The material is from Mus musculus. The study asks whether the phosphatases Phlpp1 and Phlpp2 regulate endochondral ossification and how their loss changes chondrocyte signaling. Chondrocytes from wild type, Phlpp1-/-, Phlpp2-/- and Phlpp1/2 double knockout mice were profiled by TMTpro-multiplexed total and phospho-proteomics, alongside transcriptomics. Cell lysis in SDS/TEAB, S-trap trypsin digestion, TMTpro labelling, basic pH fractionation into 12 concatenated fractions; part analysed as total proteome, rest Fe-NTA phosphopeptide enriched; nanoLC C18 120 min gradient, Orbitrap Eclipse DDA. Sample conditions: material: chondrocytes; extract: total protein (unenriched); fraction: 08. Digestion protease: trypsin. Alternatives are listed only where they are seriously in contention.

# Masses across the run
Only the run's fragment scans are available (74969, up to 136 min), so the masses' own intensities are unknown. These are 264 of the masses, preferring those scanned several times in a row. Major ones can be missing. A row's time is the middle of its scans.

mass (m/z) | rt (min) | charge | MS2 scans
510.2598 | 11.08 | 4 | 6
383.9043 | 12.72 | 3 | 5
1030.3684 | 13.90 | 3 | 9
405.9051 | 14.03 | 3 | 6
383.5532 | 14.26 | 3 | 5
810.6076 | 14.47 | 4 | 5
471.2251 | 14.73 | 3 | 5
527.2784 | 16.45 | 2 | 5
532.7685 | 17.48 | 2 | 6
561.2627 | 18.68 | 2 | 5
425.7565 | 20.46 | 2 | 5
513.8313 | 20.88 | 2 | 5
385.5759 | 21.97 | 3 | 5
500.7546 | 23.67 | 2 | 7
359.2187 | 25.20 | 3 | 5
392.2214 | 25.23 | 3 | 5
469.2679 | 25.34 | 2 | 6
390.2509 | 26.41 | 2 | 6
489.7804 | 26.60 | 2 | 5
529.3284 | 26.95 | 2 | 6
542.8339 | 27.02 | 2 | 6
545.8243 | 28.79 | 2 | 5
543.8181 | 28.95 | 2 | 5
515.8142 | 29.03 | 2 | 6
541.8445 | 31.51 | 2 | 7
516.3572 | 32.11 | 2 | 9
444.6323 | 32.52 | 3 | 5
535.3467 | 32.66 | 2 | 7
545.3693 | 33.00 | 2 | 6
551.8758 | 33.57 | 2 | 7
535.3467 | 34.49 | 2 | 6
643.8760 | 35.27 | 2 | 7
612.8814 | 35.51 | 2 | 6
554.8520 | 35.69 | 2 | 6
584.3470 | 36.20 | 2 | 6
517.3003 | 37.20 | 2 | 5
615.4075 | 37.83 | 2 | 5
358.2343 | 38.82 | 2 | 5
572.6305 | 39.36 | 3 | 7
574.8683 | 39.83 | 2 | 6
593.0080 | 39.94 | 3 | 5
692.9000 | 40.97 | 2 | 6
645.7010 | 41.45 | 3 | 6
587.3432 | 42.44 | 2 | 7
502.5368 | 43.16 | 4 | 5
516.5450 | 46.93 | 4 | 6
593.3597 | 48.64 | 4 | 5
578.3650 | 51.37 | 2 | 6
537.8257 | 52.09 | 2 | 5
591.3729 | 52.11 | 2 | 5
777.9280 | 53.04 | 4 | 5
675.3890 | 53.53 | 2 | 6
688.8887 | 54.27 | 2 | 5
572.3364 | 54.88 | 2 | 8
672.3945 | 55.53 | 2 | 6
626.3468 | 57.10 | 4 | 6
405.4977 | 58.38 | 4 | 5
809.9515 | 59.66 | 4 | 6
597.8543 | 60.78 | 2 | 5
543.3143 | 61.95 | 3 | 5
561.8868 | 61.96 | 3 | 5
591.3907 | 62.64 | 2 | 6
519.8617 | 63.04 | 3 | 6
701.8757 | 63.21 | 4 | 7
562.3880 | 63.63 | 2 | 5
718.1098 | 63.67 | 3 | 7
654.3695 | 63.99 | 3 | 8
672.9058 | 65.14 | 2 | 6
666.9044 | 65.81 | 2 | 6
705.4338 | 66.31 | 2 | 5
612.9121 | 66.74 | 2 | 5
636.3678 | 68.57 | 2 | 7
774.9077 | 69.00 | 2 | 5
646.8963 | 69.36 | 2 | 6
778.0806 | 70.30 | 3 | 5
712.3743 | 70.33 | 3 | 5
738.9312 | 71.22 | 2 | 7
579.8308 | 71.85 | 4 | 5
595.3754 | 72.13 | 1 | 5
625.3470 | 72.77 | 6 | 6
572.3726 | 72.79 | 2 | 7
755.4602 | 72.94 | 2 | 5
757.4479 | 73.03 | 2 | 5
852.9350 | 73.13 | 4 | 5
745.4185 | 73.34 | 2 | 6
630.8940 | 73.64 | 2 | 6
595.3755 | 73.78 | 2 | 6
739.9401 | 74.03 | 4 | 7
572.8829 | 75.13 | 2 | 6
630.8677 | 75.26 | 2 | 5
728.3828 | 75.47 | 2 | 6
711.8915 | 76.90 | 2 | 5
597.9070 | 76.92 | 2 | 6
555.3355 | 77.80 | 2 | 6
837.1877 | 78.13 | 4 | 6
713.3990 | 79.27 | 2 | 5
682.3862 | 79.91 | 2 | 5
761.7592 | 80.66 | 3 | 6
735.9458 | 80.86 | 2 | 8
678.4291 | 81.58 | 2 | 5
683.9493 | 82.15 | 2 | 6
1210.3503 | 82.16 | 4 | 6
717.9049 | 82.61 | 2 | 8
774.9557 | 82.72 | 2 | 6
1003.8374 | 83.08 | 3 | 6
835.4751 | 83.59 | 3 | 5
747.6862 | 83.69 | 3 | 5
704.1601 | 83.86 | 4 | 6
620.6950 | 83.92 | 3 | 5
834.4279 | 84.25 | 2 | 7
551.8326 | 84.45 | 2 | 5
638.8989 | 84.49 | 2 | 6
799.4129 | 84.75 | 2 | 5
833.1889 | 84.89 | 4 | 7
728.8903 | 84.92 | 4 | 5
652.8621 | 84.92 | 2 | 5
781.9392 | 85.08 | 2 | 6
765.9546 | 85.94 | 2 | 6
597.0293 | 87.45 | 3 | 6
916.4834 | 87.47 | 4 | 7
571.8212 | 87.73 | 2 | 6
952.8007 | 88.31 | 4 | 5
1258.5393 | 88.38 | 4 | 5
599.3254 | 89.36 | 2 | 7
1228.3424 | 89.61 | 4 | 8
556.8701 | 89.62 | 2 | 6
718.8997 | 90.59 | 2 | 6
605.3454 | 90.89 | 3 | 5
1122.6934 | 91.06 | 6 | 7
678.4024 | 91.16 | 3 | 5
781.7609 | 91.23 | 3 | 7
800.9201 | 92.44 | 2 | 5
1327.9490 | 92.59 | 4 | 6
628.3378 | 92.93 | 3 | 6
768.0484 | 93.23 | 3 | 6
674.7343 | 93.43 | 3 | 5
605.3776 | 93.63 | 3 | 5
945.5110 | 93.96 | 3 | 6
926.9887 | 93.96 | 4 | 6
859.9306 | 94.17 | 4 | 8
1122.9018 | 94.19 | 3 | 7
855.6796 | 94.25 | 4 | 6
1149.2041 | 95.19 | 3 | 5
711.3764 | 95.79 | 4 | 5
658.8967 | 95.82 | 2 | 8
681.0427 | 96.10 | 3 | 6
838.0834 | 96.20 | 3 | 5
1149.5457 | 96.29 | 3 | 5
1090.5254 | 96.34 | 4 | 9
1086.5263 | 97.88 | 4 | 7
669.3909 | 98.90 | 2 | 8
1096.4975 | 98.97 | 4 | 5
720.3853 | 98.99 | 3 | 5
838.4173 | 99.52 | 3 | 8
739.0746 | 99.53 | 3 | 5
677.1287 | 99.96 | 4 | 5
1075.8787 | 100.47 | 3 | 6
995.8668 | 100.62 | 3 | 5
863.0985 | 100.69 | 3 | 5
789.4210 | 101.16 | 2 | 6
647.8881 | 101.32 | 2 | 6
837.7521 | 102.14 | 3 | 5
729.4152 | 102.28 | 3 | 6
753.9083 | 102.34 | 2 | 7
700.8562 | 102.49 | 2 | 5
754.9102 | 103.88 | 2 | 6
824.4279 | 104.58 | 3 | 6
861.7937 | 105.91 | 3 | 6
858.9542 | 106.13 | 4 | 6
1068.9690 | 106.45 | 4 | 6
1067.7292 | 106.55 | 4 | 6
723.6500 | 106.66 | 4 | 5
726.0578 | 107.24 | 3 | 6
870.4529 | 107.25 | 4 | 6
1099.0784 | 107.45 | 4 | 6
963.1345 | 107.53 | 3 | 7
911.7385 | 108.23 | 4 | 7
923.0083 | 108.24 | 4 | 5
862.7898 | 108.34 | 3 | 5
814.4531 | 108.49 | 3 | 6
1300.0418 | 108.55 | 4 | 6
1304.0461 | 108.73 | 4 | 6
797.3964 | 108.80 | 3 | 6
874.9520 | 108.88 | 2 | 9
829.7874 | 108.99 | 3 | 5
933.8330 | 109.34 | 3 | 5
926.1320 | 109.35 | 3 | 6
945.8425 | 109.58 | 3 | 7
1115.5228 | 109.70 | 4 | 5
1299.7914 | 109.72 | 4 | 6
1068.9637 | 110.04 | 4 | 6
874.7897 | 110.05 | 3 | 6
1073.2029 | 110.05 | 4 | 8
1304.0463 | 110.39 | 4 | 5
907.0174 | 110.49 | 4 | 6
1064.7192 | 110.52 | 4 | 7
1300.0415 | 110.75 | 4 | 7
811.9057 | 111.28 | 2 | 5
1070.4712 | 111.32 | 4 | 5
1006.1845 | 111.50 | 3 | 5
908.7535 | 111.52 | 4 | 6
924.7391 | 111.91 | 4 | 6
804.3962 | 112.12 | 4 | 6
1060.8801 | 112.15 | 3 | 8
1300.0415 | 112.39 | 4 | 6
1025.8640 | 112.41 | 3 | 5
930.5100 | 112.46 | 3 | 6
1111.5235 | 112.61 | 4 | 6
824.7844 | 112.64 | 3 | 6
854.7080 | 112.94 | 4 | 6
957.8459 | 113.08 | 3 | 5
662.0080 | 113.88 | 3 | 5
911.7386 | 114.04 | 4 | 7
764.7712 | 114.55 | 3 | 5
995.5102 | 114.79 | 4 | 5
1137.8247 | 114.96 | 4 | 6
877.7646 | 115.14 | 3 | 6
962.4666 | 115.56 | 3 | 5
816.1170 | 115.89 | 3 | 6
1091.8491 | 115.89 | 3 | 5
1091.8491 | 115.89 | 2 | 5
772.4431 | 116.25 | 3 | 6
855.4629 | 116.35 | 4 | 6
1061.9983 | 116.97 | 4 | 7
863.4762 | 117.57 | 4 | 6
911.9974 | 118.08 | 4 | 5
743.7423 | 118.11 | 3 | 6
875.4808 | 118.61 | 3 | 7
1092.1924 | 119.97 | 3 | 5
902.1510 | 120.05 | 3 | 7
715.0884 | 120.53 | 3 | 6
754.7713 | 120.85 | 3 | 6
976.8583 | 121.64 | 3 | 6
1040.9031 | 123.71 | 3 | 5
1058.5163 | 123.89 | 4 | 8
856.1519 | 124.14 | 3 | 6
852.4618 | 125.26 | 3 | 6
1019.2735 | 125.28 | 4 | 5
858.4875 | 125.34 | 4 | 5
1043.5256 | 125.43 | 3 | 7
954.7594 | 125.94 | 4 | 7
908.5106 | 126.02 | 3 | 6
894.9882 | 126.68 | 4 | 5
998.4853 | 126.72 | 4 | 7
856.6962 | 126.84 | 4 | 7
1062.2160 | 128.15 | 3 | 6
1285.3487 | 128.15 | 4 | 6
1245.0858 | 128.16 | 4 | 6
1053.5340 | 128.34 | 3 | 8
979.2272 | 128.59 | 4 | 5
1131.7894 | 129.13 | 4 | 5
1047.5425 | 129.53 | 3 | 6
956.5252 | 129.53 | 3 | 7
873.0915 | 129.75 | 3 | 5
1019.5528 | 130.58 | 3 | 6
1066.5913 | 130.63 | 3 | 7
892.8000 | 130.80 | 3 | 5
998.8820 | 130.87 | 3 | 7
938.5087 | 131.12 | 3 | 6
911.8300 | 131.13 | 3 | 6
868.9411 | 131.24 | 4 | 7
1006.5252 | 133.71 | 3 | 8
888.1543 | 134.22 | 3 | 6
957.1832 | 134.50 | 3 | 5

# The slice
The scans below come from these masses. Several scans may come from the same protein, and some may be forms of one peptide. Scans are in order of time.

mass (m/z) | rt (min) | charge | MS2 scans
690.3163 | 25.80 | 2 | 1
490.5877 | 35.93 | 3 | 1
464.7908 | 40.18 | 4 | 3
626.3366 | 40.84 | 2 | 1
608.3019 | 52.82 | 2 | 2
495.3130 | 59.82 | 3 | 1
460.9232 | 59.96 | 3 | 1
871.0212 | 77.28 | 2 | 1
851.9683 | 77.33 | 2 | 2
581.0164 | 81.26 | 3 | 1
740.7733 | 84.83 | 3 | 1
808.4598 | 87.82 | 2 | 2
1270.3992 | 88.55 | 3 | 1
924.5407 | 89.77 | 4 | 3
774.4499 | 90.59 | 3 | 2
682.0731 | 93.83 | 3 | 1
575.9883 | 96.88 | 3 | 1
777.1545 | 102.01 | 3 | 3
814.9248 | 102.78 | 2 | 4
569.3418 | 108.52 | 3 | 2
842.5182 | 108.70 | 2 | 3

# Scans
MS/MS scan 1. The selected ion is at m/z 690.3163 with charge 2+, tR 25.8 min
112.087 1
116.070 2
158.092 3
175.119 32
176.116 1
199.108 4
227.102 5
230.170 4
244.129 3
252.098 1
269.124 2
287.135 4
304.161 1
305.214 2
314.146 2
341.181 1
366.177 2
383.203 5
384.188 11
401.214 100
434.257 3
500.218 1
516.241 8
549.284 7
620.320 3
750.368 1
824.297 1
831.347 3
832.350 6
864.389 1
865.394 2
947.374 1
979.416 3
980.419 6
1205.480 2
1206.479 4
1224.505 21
First choice: [TMTpro]-EDAEDDPER
Reliability: 99%
Protein: Nuclear pore complex protein Nup107 (Nup107, Q8BH74)
Interpreted peaks: y(3) = 401.21; y(1) = 175.12; y(3)-NH3 = 384.19; y(4) = 516.24; b(2) = 549.28; y(3)-H2O = 383.20; int(PE) = 227.10; int(PE-CO) = 199.11; y(2)-NH3 = 287.14; b(6) = 979.42; y(1)-NH3 = 158.09; b(1) = 434.26; b(3) = 620.32; y(7) = 831.35; intact tag = 305.21; b(5) = 864.39; y(2) = 304.16; imm. R-NH3 = 112.09

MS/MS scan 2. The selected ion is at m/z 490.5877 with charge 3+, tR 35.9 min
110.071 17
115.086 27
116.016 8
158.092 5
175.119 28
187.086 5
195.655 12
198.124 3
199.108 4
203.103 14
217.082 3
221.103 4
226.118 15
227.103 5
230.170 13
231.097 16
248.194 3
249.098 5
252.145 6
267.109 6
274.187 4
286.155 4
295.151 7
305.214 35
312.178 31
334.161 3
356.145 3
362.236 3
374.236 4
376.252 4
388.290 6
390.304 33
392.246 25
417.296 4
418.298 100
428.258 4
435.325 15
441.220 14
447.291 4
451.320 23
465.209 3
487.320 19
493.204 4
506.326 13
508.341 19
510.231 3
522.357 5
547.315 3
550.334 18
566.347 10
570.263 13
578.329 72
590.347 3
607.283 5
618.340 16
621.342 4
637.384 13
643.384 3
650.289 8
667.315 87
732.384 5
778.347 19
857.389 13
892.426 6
First choice: [TMTpro]-IC[Carbamidomethyl]PQPEEHR
Reliability: 99%
Protein: Alpha-2-macroglobulin (A2M, Q7SIH1, Bos taurus), a common contaminant
Interpreted peaks: b(1) = 418.30; y(5) = 667.32; b(2) = 578.33; intact tag = 305.21; a(1) = 390.30; y(2) = 312.18; y(1) = 175.12; y(6)-NH3 = 778.35; a(2) = 550.33; imm. H = 110.07; int(PQ) = 226.12; y(3) = 441.22; y(4) = 570.26; y(5)-NH3 = 650.29; y(2)-NH3 = 295.15; y(7) = 892.43; int(EH) = 267.11; y(1)-NH3 = 158.09; int(EH-H2O) = 249.10; int(PE) = 227.10; int(PE-CO) = 199.11; int(PEEH) = 493.20; int(PEE) = 356.15; int(PQ-CO) = 198.12; y(5)²⁺ = 334.16

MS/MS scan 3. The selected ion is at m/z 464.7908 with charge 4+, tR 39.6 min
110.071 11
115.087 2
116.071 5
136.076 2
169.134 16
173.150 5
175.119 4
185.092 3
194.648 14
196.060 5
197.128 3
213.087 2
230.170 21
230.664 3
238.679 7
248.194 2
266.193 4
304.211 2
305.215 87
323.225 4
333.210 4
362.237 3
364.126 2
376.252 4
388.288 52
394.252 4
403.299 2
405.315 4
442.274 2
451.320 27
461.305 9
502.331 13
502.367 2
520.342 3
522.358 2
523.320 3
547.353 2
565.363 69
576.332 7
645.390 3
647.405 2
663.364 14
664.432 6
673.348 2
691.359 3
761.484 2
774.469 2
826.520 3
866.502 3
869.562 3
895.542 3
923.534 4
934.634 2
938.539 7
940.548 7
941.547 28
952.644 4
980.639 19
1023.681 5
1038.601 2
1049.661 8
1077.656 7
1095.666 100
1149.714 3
First choice: [TMTpro]-KDK[TMTpro]DPVNK[TMTpro]
Reliability: 55%
Other contenders: K[TMTpro]DK[TMTpro]DPVNK[TMTpro] (prob. 35%)
The fragments leave the site open.
Protein: Small ribosomal subunit protein eS25 (Rps25, P62852)
Interpreted peaks (first sequence): b(4) = 1095.67; intact tag = 305.22; y(2) = 565.36; y(1) = 451.32; b(3) = 980.64; int(DK[TMTpro]D) = 663.36; b(4)-H2O = 1077.66; y(3) = 664.43; a(3) = 952.64; a(1) = 405.32; int(K[TMTpro]DP) = 645.39; a(2) = 520.34; y(2)-H2O = 547.35; y(3)-NH3 = 647.41; y(4) = 761.48

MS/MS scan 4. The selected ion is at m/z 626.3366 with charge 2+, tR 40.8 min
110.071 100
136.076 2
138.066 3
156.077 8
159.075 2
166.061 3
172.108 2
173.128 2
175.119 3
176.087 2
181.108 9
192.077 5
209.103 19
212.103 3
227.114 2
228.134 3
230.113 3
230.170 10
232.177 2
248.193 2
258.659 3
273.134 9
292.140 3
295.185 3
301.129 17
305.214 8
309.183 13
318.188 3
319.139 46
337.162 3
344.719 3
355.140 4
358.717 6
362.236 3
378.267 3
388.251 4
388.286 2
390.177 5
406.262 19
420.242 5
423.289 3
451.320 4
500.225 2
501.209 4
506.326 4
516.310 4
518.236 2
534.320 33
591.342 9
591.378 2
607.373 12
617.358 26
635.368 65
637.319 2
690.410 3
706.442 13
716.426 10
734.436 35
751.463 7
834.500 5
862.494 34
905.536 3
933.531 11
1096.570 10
First choice: [TMTpro]-TQTVQAHY
Reliability: 99%
Protein: Alpha-2-macroglobulin (A2M, Q7SIH1, Bos taurus), a common contaminant
Interpreted peaks: imm. H = 110.07; b(3) = 635.37; y(2) = 319.14; b(4) = 734.44; b(5) = 862.49; b(2) = 534.32; b(3)-H2O = 617.36; int(AH) = 209.10; b(1) = 406.26; y(2)-H2O = 301.13; a(4) = 706.44; a(3) = 607.37; b(6) = 933.53; b(4)-H2O = 716.43; int(AH-CO) = 181.11; intact tag = 305.21; a(5) = 834.50; y(3) = 390.18; y(4)-NH3 = 501.21; a(2) = 506.33; b(2)-H2O = 516.31; int(VQ) = 228.13; int(QAH) = 337.16; int(QT-H2O) = 212.10; int(QT) = 230.11; a(6) = 905.54; a(1) = 378.27; y(4) = 518.24; y(4)-H2O = 500.23; imm. Y = 136.08

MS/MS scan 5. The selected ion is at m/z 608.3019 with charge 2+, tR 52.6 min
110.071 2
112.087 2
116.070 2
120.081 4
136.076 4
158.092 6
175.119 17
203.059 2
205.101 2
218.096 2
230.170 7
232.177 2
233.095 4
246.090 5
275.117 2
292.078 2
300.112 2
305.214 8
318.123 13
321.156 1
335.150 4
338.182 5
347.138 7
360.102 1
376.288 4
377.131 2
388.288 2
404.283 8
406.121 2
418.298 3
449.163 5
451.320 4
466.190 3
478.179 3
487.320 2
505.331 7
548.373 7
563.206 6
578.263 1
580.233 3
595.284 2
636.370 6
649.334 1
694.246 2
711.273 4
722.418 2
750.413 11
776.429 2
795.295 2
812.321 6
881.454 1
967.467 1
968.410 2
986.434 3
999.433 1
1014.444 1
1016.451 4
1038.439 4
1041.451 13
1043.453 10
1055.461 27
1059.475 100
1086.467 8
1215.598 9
First choice: [TMTpro]-VTMNMC[Carbamidomethyl]R
Reliability: 99%
Protein: Alpha-2-macroglobulin (A2M, Q7SIH1, Bos taurus), a common contaminant
Interpreted peaks: y(1) = 175.12; y(2)-NH3 = 318.12; b(4) = 750.41; p = 1215.60; b(1) = 404.28; intact tag = 305.21; b(2) = 505.33; int(TMN) = 347.14; b(3) = 636.37; y(6) = 812.32; y(4)-NH3 = 563.21; y(1)-NH3 = 158.09; y(3)-NH3 = 449.16; y(2) = 335.15; a(1) = 376.29; y(5) = 711.27; y(3) = 466.19; y(4) = 580.23; int(TMNM) = 478.18; int(NMC[Carbamidomethyl]) = 406.12; imm. R-NH3 = 112.09; int(MNM) = 377.13; b(2)-H2O = 487.32; a(4) = 722.42; y(5)-NH3 = 694.25; y(6)-NH3 = 795.30; b(5) = 881.45

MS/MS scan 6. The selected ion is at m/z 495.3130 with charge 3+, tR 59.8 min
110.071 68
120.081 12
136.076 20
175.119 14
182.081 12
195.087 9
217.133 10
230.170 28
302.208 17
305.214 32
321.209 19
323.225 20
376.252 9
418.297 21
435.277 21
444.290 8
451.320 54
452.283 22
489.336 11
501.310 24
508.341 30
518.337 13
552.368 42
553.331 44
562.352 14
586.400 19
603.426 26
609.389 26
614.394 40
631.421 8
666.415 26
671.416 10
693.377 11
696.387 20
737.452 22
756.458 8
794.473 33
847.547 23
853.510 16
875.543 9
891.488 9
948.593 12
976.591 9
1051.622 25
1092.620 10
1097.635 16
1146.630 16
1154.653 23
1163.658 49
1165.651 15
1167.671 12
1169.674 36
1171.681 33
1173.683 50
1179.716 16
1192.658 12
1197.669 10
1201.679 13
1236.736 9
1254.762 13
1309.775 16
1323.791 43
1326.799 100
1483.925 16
First choice: [TMTpro]-RGIPFTGK[TMTpro]
Reliability: 99%
Protein: Alpha-2-macroglobulin (A2M, Q7SIH1, Bos taurus), a common contaminant
Interpreted peaks: y(1) = 451.32; b(3)-NH3 = 614.39; intact tag = 305.21; y(2) = 508.34; a(3) = 603.43; y(3) = 609.39; b(2)-NH3 = 501.31; a(5) = 847.55; y(5) = 853.51; p = 1483.93; b(2) = 518.34; a(6) = 948.59; imm. F = 120.08; b(6) = 976.59; b(5) = 875.54; b(3) = 631.42; y(4) = 756.46

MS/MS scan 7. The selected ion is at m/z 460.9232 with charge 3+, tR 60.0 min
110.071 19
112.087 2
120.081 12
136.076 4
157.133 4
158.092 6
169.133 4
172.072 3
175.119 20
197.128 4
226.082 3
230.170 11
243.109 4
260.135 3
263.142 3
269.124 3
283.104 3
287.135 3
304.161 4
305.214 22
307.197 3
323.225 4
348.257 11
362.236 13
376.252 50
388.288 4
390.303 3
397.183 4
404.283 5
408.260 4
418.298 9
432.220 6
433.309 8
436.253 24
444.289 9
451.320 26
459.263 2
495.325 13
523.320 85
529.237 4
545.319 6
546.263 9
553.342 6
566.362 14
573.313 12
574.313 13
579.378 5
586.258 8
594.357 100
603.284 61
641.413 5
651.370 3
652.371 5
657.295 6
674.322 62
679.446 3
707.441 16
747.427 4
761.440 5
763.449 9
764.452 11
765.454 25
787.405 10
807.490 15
First choice: [TMTpro]-AFALAGNQER
Reliability: 99%
Protein: Alpha-2-macroglobulin (A2M, Q7SIH1, Bos taurus), a common contaminant
Interpreted peaks: b(3) = 594.36; b(2) = 523.32; y(6) = 674.32; y(5) = 603.28; b(1) = 376.25; intact tag = 305.21; y(1) = 175.12; b(4) = 707.44; a(3) = 566.36; a(2) = 495.33; imm. F = 120.08; a(1) = 348.26; y(7) = 787.41; y(4) = 546.26; y(5)-NH3 = 586.26; y(6)-NH3 = 657.30; y(3) = 432.22; y(1)-NH3 = 158.09; int(NQ) = 243.11; y(2) = 304.16; y(4)-NH3 = 529.24; a(4) = 679.45; y(7)³⁺ = 263.14; int(GN) = 172.07; y(2)-NH3 = 287.14; imm. R-NH3 = 112.09

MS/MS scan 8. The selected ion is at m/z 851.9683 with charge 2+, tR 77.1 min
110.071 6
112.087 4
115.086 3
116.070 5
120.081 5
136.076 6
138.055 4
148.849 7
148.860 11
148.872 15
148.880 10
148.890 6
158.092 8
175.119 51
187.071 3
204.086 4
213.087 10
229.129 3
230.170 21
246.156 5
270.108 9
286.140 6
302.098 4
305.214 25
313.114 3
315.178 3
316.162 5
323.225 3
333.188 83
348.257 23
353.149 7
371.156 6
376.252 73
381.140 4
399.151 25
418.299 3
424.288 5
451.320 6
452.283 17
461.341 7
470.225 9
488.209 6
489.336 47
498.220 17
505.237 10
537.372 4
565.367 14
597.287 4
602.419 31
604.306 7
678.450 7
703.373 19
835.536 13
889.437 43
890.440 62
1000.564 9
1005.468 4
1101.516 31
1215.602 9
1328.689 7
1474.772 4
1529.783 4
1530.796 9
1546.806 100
First choice: [TMTpro]-AILPDGEVVGDSAR
Reliability: 99%
Protein: Alpha-2-macroglobulin (A2M, Q7SIH1, Bos taurus), a common contaminant
Interpreted peaks: y(3) = 333.19; b(1) = 376.25; y(1) = 175.12; b(2) = 489.34; y(9) = 889.44; y(11) = 1101.52; b(3) = 602.42; intact tag = 305.21; int(PDGE) = 399.15; a(1) = 348.26; y(7) = 703.37; int(PDGEV) = 498.22; y(5) = 505.24; int(PD) = 213.09; int(PDG) = 270.11; b(7) = 1000.56; y(1)-NH3 = 158.09; y(6) = 604.31; a(2) = 461.34; int(GEV) = 286.14; y(5)-NH3 = 488.21; y(3)-NH3 = 316.16; y(2) = 246.16; int(PDGEVV) = 597.29; imm. R-NH3 = 112.09; int(DGE) = 302.10; y(3)-H2O = 315.18; y(2)-NH3 = 229.13; int(GE) = 187.07

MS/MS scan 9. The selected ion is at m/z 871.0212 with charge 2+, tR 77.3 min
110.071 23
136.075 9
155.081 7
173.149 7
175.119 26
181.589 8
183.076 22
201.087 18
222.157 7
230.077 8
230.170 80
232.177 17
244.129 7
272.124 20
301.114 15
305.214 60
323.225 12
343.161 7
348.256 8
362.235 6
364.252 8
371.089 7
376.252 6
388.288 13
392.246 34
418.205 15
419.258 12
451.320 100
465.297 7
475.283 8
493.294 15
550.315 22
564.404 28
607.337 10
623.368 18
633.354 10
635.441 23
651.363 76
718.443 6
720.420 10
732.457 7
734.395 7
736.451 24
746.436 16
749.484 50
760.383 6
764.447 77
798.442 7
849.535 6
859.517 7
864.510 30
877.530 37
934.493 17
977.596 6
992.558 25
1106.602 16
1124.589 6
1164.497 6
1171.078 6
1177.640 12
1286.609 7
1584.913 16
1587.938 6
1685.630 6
First choice: [TMTpro]-STGTLLN[Deamidated]NAIK[TMTpro]
Reliability: 99%
Protein: Alpha-2-macroglobulin (A2M, Q7SIH1, Bos taurus), a common contaminant
Interpreted peaks: y(1) = 451.32; b(5) = 764.45; b(4) = 651.36; intact tag = 305.21; y(4) = 749.48; b(6) = 877.53; b(1) = 392.25; y(5) = 864.51; y(2) = 564.40; b(7) = 992.56; a(5) = 736.45; y(3) = 635.44; b(3) = 550.32; a(4) = 623.37; b(5)-H2O = 746.44; b(8) = 1106.60; int(N[Deamidated]NA) = 301.11; b(2) = 493.29; b(9) = 1177.64; b(4)-H2O = 633.35; int(N[Deamidated]N) = 230.08; a(1) = 364.25; b(2)-H2O = 475.28; int(LN[Deamidated]N) = 343.16; y(4)-NH3 = 732.46; a(2) = 465.30; b(6)-H2O = 859.52; y(6) = 977.60; a(6) = 849.54

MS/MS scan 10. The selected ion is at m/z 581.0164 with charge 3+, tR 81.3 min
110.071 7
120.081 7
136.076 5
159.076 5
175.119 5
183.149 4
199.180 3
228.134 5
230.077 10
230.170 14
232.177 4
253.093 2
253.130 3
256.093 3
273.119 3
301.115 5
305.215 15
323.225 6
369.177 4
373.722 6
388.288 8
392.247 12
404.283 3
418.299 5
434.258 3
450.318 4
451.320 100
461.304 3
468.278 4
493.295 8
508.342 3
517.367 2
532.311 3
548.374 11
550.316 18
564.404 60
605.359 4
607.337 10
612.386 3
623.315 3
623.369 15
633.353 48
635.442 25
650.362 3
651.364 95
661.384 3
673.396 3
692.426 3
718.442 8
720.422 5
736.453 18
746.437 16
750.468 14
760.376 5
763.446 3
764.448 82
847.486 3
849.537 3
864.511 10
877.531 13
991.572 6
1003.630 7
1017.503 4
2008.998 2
The same neutral mass as scan 9, at another charge, but 4 min later. A modification may sit on another residue here, which would move the fragments between the two sites. Shared peaks include scan 9's b(3), b(4), b(5), b(6), y(1), y(2), y(3) and y(5).
First choice: [TMTpro]-STGTLLNN[Deamidated]AIK[TMTpro]
Reliability: 99%
Protein: Alpha-2-macroglobulin (A2M, Q7SIH1, Bos taurus), a common contaminant
Interpreted peaks: y(1) = 451.32; b(4) = 651.36; b(5) = 764.45; y(2) = 564.40; b(4)-H2O = 633.35; y(3) = 635.44; b(3) = 550.32; a(5) = 736.45; b(5)-H2O = 746.44; a(4) = 623.37; intact tag = 305.22; y(4) = 750.47; b(6) = 877.53; b(1) = 392.25; int(NN[Deamidated]) = 230.08; y(5) = 864.51; b(2) = 493.30; b(7) = 991.57; int(NN[Deamidated]A) = 301.12; int(LN) = 228.13; int(TG) = 159.08; y(5)-NH3 = 847.49; a(6) = 849.54

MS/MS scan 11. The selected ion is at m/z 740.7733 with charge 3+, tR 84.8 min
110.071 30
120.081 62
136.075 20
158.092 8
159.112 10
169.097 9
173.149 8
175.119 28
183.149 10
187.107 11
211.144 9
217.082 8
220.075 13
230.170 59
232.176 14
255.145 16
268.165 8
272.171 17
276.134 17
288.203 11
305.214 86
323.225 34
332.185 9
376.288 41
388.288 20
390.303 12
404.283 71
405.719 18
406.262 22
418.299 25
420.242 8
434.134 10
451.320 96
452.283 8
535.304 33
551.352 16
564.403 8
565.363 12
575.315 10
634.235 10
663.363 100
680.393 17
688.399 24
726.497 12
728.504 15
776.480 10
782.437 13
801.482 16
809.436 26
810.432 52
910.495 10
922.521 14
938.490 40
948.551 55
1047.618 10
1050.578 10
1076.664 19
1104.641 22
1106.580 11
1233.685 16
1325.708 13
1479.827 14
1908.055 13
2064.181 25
First choice: [TMTpro]-VFEELQATDK[TMTpro]K[TMTpro]
Reliability: 99%
Protein: Nuclear pore complex protein Nup107 (Nup107, Q8BH74)
Interpreted peaks: y(1) = 451.32; intact tag = 305.21; b(1) = 404.28; imm. F = 120.08; a(1) = 376.29; b(4) = 809.44; b(3) = 680.39; b(2) = 551.35; b(5) = 922.52; b(6) = 1050.58

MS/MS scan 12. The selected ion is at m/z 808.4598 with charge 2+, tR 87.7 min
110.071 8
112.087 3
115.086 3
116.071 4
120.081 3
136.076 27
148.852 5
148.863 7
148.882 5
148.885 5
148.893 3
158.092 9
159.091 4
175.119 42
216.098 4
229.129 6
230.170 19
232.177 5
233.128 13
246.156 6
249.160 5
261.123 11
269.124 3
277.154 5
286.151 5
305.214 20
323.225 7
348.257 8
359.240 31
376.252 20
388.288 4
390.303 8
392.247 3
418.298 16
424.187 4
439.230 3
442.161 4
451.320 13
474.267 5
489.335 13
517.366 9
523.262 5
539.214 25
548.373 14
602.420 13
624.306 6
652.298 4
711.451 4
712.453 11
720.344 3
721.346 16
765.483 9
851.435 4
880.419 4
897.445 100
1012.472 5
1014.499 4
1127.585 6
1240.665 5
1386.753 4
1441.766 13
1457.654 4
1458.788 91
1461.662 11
First choice: [TMTpro]-AILYLNTGYQR
Reliability: 99%
Protein: Alpha-2-macroglobulin (A2M, Q7SIH1, Bos taurus), a common contaminant
Interpreted peaks: y(1) = 175.12; imm. Y = 136.08; intact tag = 305.21; b(1) = 376.25; b(2) = 489.34; b(3) = 602.42; b(4) = 765.48; y(1)-NH3 = 158.09; a(1) = 348.26; y(5) = 624.31; y(9) = 1127.59; y(2)-NH3 = 286.15; y(10) = 1240.67; y(4) = 523.26; y(7) = 851.44; y(8) = 1014.50; imm. R-NH3 = 112.09; y(6)-H2O = 720.34
Looks chimeric with: [TMTpro]-WDDPYYDIAR [z=2] - y(2) = 246.16; y(3) = 359.24; y(4) = 474.27; b(3) = 721.35; y(7) = 897.45; y(8) = 1012.47

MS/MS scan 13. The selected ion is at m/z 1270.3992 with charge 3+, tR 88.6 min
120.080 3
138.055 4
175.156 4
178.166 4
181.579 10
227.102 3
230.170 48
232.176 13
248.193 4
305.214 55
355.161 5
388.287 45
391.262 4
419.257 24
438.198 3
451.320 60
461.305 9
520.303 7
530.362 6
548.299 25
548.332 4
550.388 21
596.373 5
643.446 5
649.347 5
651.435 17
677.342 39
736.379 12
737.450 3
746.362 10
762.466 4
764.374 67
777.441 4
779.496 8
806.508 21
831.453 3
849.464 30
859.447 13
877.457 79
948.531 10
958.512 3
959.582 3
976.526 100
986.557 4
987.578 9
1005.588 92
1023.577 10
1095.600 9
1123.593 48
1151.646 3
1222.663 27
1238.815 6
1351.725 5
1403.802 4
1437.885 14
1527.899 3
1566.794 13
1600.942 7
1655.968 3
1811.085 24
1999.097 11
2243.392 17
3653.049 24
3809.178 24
First choice: [TMTpro]-NEESLVFVQTDK[TMTpro]PIYK[TMTpro]PEQTVK[TMTpro]
Reliability: 99%
Protein: Alpha-2-macroglobulin (A2M, Q7SIH1, Bos taurus), a common contaminant
Interpreted peaks: b(6) = 976.53; y(6) = 1005.59; b(5) = 877.46; b(4) = 764.37; y(1) = 451.32; intact tag = 305.21; b(7) = 1123.59; b(3) = 677.34; a(5) = 849.46; b(8) = 1222.66; b(2) = 548.30; y(10) = 1811.09; p = 3809.18; b(1) = 419.26; int(K[TMTpro]PIY) = 806.51; y(2) = 550.39; y(11) = 2243.39; y(3) = 651.44; y(7) = 1437.89; b(11) = 1566.79; b(5)-H2O = 859.45; a(4) = 736.38; b(12) = 1999.10; b(4)-H2O = 746.36; a(6) = 948.53; y(6)-H2O = 987.58; a(7) = 1095.60; y(4) = 779.50; a(2) = 520.30; y(8) = 1600.94; int(K[TMTpro]P) = 530.36; a(3) = 649.35; int(YK[TMTpro]) = 596.37; int(K[TMTpro]PI) = 643.45; int(PEQ) = 355.16; int(QTDK[TMTpro]) = 777.44; y(4)-NH3 = 762.47; int(DK[TMTpro]) = 548.33; a(1) = 391.26; int(PE) = 227.10; b(6)-H2O = 958.51; imm. F = 120.08

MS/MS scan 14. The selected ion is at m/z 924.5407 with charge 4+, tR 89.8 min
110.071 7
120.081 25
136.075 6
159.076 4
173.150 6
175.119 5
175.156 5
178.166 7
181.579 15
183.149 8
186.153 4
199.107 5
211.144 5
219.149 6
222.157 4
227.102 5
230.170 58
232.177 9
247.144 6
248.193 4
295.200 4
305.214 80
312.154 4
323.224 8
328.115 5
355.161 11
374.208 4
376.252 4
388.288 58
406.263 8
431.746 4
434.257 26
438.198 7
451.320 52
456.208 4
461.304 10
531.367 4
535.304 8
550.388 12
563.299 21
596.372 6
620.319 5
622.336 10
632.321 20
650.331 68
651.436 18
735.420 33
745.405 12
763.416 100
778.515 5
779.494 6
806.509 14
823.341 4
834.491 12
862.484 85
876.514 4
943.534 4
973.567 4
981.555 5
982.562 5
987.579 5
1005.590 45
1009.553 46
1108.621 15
Compared with scan 13, this peptide measures about 114.04 Da lighter. Shared peaks include scan 13's y(1), y(2), y(3), y(4) and y(6). Moved by the same mass: scan 13's b(2) to 434.26 (b(1) here), b(3) to 563.30 (b(2) here), b(4) to 650.33 (b(3) here), b(5) to 763.42 (b(4) here), b(6) to 862.48 (b(5) here).
First choice: [TMTpro]-EESLVFVQTDK[TMTpro]PIYK[TMTpro]PEQTVK[TMTpro]
Reliability: 99%
Protein: Alpha-2-macroglobulin (A2M, Q7SIH1, Bos taurus), a common contaminant
Interpreted peaks: b(4) = 763.42; b(5) = 862.48; intact tag = 305.21; b(3) = 650.33; y(1) = 451.32; b(6) = 1009.55; y(6) = 1005.59; a(4) = 735.42; b(1) = 434.26; imm. F = 120.08; b(2) = 563.30; b(3)-H2O = 632.32; y(3) = 651.44; b(7) = 1108.62; int(K[TMTpro]PIY) = 806.51; b(4)-H2O = 745.41; a(5) = 834.49; y(2) = 550.39; int(PEQ) = 355.16; a(3) = 622.34; a(1) = 406.26; a(2) = 535.30; int(PI-CO) = 183.15; y(4) = 779.49; int(VF) = 247.14; int(YK[TMTpro]) = 596.37; int(VF-CO) = 219.15; imm. Y = 136.08; int(PI) = 211.14; int(PE) = 227.10; int(PE-CO) = 199.11; a(6) M+1 = 982.56; y(6)-H2O = 987.58; a(6) = 981.56; int(PIY) = 374.21; int(PEQT) = 456.21

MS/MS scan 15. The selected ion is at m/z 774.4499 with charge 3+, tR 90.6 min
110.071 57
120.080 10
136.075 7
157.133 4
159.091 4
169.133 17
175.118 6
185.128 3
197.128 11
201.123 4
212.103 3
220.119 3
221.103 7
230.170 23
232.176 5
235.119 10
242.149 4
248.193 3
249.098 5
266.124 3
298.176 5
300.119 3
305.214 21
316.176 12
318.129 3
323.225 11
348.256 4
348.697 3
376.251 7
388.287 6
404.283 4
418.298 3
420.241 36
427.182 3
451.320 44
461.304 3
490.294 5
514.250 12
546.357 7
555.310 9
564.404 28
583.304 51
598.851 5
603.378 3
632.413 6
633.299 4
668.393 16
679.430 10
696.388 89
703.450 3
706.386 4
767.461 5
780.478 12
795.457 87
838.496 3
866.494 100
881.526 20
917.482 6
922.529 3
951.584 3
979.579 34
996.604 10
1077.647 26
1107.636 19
First choice: [TMTpro]-DYIVALQHPVTTDIK[TMTpro]
Reliability: 99%
Protein: Bifunctional UDP-N-acetylglucosamine 2-epimerase/N-acetylmannosamine kinase (Gne, Q91WG8)
Interpreted peaks: b(5) = 866.49; b(3) = 696.39; b(4) = 795.46; imm. H = 110.07; b(2) = 583.30; y(1) = 451.32; b(1) = 420.24; b(6) = 979.58; y(2) = 564.40; y(7) = 1077.65; intact tag = 305.21; y(5) = 881.53; b(7) = 1107.64; int(PV-CO) = 169.13; a(3) = 668.39; int(PVTTD) = 514.25; y(4) = 780.48; int(PV) = 197.13; int(HP) = 235.12; y(3) = 679.43; a(2) = 555.31; imm. Y = 136.08; y(8)-H2O²⁺ = 598.85; a(4) = 767.46; int(PVT) = 298.18; int(AL-CO) = 157.13; int(VT) = 201.12; int(LQ) = 242.15; int(QH) = 266.12; a(5) = 838.50; a(6) = 951.58; int(TTD-H2O) = 300.12; int(AL) = 185.13; int(TTD) = 318.13

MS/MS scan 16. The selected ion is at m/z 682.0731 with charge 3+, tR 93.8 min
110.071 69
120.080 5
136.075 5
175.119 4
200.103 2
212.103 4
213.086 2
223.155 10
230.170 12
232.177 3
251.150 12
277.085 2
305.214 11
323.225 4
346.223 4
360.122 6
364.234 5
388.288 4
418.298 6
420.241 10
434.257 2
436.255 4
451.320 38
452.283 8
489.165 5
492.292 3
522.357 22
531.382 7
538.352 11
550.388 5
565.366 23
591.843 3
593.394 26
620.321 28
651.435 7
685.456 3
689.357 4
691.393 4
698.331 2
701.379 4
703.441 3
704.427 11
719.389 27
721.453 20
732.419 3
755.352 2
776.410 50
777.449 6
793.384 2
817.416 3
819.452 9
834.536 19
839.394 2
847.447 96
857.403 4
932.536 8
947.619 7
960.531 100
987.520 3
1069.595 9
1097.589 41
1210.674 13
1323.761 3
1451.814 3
First choice: [TMTpro]-DEAVGALHLIQAAK[TMTpro]
Reliability: 99%
Protein: Bifunctional UDP-N-acetylglucosamine 2-epimerase/N-acetylmannosamine kinase (Gne, Q91WG8)
Interpreted peaks: b(7) = 960.53; b(6) = 847.45; imm. H = 110.07; b(5) = 776.41; b(8) = 1097.59; y(1) = 451.32; b(3) = 620.32; b(4) = 719.39; y(3) = 593.39; y(2) = 522.36; y(4) = 721.45; y(5) = 834.54; b(9) = 1210.67; int(LH) = 251.15; y(4)-NH3 = 704.43; intact tag = 305.21; int(LH-CO) = 223.16; b(1) = 420.24; a(8) = 1069.60; a(6) = 819.45; a(7) = 932.54; y(6) = 947.62; int(LHL) = 364.23; b(4)-H2O = 701.38; a(4) = 691.39; b(11) = 1451.81; int(HLIQ) = 492.29; y(4)-H2O = 703.44; b(10) = 1323.76; int(QA) = 200.10

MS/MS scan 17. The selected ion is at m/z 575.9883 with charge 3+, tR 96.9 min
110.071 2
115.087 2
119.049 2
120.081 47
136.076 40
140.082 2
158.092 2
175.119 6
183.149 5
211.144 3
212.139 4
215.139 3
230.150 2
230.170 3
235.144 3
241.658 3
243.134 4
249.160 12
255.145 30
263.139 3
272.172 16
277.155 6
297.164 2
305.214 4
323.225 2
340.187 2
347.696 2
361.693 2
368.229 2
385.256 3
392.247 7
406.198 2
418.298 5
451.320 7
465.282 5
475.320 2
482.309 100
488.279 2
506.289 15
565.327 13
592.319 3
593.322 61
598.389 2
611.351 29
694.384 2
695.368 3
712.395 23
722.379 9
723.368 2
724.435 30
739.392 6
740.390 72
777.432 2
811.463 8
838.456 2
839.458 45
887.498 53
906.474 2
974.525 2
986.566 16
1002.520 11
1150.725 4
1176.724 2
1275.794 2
First choice: [TMTpro]-SNSFVYLEPLPR
Reliability: 99%
Protein: Alpha-2-macroglobulin (A2M, Q7SIH1, Bos taurus), a common contaminant
Interpreted peaks: y(4) = 482.31; b(4) = 740.39; b(3) = 593.32; y(7) = 887.50; imm. F = 120.08; b(5) = 839.46; imm. Y = 136.08; y(6) = 724.44; y(2)-NH3 = 255.15; y(5) = 611.35; a(4) = 712.40; y(8) = 986.57; y(2) = 272.17; b(2) = 506.29; a(3) = 565.33; int(YL-CO) = 249.16; b(6) = 1002.52; b(4)-H2O = 722.38; a(5) = 811.46; b(1) = 392.25; int(YL) = 277.16; y(1) = 175.12; int(PL-CO) = 183.15; y(4)-NH3 = 465.28; intact tag = 305.21; int(LE) = 243.13; int(PL) = 211.14; y(4)²⁺ = 241.66; int(VY) = 263.14; int(VY-CO) = 235.14; y(3) = 385.26; int(LE-CO) = 215.14; a(6) = 974.53; y(1)-NH3 = 158.09; int(YLE) = 406.20; y(3)-NH3 = 368.23; b(4)-NH3 = 723.37; b(2)-H2O = 488.28; int(LEP) = 340.19

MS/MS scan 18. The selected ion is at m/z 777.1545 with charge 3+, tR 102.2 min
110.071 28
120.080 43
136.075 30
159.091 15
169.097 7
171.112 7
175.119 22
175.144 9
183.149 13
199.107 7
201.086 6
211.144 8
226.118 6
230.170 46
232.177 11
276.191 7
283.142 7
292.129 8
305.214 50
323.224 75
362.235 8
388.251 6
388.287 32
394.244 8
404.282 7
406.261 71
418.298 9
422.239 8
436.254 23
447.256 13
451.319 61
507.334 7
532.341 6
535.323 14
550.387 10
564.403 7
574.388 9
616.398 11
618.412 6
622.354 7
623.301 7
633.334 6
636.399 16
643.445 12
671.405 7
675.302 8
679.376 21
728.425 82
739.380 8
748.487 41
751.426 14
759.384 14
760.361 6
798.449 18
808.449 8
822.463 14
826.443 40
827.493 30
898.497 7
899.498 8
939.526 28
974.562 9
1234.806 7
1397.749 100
First choice: [TMTpro]-MVSGFIPLK[TMTpro]PTVK[TMTpro]
Reliability: 99%
Protein: Alpha-2-macroglobulin (A2M, Q7SIH1, Bos taurus), a common contaminant
Interpreted peaks: y(1) = 451.32; intact tag = 305.21; imm. F = 120.08; y(4) = 748.49; b(5) = 826.44; b(6) = 939.53; b(1) = 436.25; b(4) = 679.38; a(5) = 798.45; b(2) = 535.32; int(PLK[TMTpro]) = 643.45; y(2) = 550.39; int(SGF) = 292.13; b(3) = 622.35

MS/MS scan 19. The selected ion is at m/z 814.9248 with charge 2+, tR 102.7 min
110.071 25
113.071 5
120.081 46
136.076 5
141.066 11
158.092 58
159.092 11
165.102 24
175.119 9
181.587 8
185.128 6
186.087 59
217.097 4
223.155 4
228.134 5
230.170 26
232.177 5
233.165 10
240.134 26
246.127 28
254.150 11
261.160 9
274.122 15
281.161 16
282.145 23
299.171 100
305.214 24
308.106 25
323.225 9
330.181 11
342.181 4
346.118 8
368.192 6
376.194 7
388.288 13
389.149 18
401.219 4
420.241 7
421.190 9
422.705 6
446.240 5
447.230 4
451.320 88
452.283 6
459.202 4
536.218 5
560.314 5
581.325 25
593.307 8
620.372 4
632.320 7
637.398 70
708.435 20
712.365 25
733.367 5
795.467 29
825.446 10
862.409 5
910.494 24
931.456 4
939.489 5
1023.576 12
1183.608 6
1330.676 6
First choice: NALFC[Carbamidomethyl]LDSAWK[TMTpro]
Reliability: 99%
Protein: Alpha-2-macroglobulin (A2M, Q7SIH1, Bos taurus), a common contaminant
Interpreted peaks: b(3) = 299.17; y(1) = 451.32; y(2) = 637.40; b(2) = 186.09; a(2) = 158.09; imm. F = 120.08; y(4) = 795.47; int(C[Carbamidomethyl]L-CO) = 246.13; int(FC[Carbamidomethyl]) = 308.11; y(5) = 910.49; intact tag = 305.21; b(3)-NH3 = 282.15; y(3) = 708.44; int(C[Carbamidomethyl]LD) = 389.15; b(3)-H2O = 281.16; int(C[Carbamidomethyl]L) = 274.12; y(6) = 1023.58; imm. W = 159.09; int(LF-CO) = 233.17; int(LFC[Carbamidomethyl]) = 421.19; int(LF) = 261.16; y(8) = 1330.68; int(AL) = 185.13; y(7) = 1183.61; b(4) = 446.24; int(FC[Carbamidomethyl]LD) = 536.22; y(2)-NH3 = 620.37

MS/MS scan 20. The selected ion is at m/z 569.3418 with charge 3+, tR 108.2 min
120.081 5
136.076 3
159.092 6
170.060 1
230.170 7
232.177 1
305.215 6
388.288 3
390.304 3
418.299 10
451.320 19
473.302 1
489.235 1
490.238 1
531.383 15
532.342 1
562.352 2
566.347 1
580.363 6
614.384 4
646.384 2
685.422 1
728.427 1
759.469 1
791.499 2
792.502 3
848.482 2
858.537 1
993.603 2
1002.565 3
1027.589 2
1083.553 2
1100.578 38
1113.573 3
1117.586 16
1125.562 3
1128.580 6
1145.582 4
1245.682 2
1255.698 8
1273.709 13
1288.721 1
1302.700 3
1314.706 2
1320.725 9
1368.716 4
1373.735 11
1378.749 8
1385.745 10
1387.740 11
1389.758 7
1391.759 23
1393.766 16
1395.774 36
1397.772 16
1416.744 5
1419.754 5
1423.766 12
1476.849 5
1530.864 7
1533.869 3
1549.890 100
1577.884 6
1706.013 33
First choice: not identified

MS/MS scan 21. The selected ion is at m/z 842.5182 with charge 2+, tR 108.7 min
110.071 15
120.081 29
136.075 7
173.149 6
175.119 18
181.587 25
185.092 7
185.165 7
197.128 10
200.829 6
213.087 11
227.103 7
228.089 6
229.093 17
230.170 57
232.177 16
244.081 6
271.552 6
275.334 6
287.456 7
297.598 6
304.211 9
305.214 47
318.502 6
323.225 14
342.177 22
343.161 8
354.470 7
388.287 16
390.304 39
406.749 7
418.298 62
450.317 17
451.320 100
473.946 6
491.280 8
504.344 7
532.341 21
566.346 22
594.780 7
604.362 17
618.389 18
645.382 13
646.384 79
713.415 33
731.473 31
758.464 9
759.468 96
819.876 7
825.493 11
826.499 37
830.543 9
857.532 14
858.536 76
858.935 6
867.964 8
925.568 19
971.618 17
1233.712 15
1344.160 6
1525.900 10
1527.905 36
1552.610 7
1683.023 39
First choice: [TMTpro]-LNNLVLFDK[TMTpro]
Reliability: 99%
Protein: Small ribosomal subunit protein eS25 (Rps25, P62852)
Interpreted peaks: y(1) = 451.32; b(4) = 759.47; b(3) = 646.38; b(5) = 858.54; b(1) = 418.30; intact tag = 305.21; a(1) = 390.30; y(4) = 826.50; y(3) = 713.42; a(4) = 731.47; imm. F = 120.08; int(NNL) = 342.18; y(2) = 566.35; b(2) = 532.34; y(5) = 925.57; a(3) = 618.39; b(6) = 971.62; int(NN) = 229.09; b(8) = 1233.71; a(5) = 830.54; a(2) = 504.34

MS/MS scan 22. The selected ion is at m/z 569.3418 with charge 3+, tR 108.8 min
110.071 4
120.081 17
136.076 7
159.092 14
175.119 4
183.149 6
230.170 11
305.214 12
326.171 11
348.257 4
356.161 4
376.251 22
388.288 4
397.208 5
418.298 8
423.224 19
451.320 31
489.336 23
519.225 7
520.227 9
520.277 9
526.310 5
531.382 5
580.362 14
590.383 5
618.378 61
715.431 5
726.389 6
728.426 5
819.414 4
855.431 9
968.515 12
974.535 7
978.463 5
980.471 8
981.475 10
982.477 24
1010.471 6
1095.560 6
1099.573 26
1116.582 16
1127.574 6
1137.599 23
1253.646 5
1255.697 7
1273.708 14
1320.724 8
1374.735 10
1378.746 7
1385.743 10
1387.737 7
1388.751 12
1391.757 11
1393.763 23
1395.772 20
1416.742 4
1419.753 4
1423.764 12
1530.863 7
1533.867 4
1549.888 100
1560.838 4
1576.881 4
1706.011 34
First choice: no reliable match

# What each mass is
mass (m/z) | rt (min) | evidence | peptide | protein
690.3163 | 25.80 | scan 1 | [TMTpro]-EDAEDDPER | Nup107
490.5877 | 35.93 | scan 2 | [TMTpro]-IC[Carbamidomethyl]PQPEEHR | A2M of Bos taurus, a contaminant
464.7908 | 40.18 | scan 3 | [TMTpro]-KDK[TMTpro]DPVNK[TMTpro] (site uncertain) | Rps25
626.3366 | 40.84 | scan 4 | [TMTpro]-TQTVQAHY | A2M of Bos taurus, a contaminant
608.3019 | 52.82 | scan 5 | [TMTpro]-VTMNMC[Carbamidomethyl]R | A2M of Bos taurus, a contaminant
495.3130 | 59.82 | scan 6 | [TMTpro]-RGIPFTGK[TMTpro] | A2M of Bos taurus, a contaminant
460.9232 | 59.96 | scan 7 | [TMTpro]-AFALAGNQER | A2M of Bos taurus, a contaminant
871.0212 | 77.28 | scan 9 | [TMTpro]-STGTLLN[Deamidated]NAIK[TMTpro] | A2M of Bos taurus, a contaminant
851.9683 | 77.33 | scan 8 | [TMTpro]-AILPDGEVVGDSAR | A2M of Bos taurus, a contaminant
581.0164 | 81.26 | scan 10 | [TMTpro]-STGTLLNN[Deamidated]AIK[TMTpro] | A2M of Bos taurus, a contaminant
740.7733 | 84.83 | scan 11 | [TMTpro]-VFEELQATDK[TMTpro]K[TMTpro] | Nup107
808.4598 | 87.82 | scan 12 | [TMTpro]-AILYLNTGYQR | A2M of Bos taurus, a contaminant
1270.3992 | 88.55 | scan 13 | [TMTpro]-NEESLVFVQTDK[TMTpro]PIYK[TMTpro]PEQTVK[TMTpro] | A2M of Bos taurus, a contaminant
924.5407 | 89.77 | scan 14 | [TMTpro]-EESLVFVQTDK[TMTpro]PIYK[TMTpro]PEQTVK[TMTpro] | A2M of Bos taurus, a contaminant
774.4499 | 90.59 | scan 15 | [TMTpro]-DYIVALQHPVTTDIK[TMTpro] | Gne
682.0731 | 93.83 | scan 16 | [TMTpro]-DEAVGALHLIQAAK[TMTpro] | Gne
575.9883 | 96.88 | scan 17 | [TMTpro]-SNSFVYLEPLPR | A2M of Bos taurus, a contaminant
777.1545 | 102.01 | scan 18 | [TMTpro]-MVSGFIPLK[TMTpro]PTVK[TMTpro] | A2M of Bos taurus, a contaminant
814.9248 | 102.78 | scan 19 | NALFC[Carbamidomethyl]LDSAWK[TMTpro] | A2M of Bos taurus, a contaminant
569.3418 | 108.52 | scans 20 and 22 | not assigned | -
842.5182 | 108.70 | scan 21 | [TMTpro]-LNNLVLFDK[TMTpro] | Rps25

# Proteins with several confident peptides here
- Scans 1 and 11: 2 peptides of Nuclear pore complex protein Nup107 (Nup107, Q8BH74). These scans cover residues 493-503 and 835-843 of its 926 residues.
- Scans 2, 4, 5, 6, 7, 8, 9, 10, 12, 13, 14, 17, 18 and 19: 13 peptides of Alpha-2-macroglobulin (A2M, Q7SIH1, Bos taurus), a common contaminant. These scans cover residues 124-145, 264-270, 361-368, 455-466, 473-480, 544-557, 690-698, 1041-1051, 1119-1129, 1160-1170, 1190-1199 and 1422-1434 of its 1510 residues.
- Scans 3 and 21: 2 peptides of Small ribosomal subunit protein eS25 (Rps25, P62852). These scans cover residues 18-25 and 44-52 of its 125 residues.
- Scans 15 and 16: 2 peptides of Bifunctional UDP-N-acetylglucosamine 2-epimerase/N-acetylmannosamine kinase (Gne, Q91WG8). These scans cover residues 213-227 and 619-632 of its 722 residues.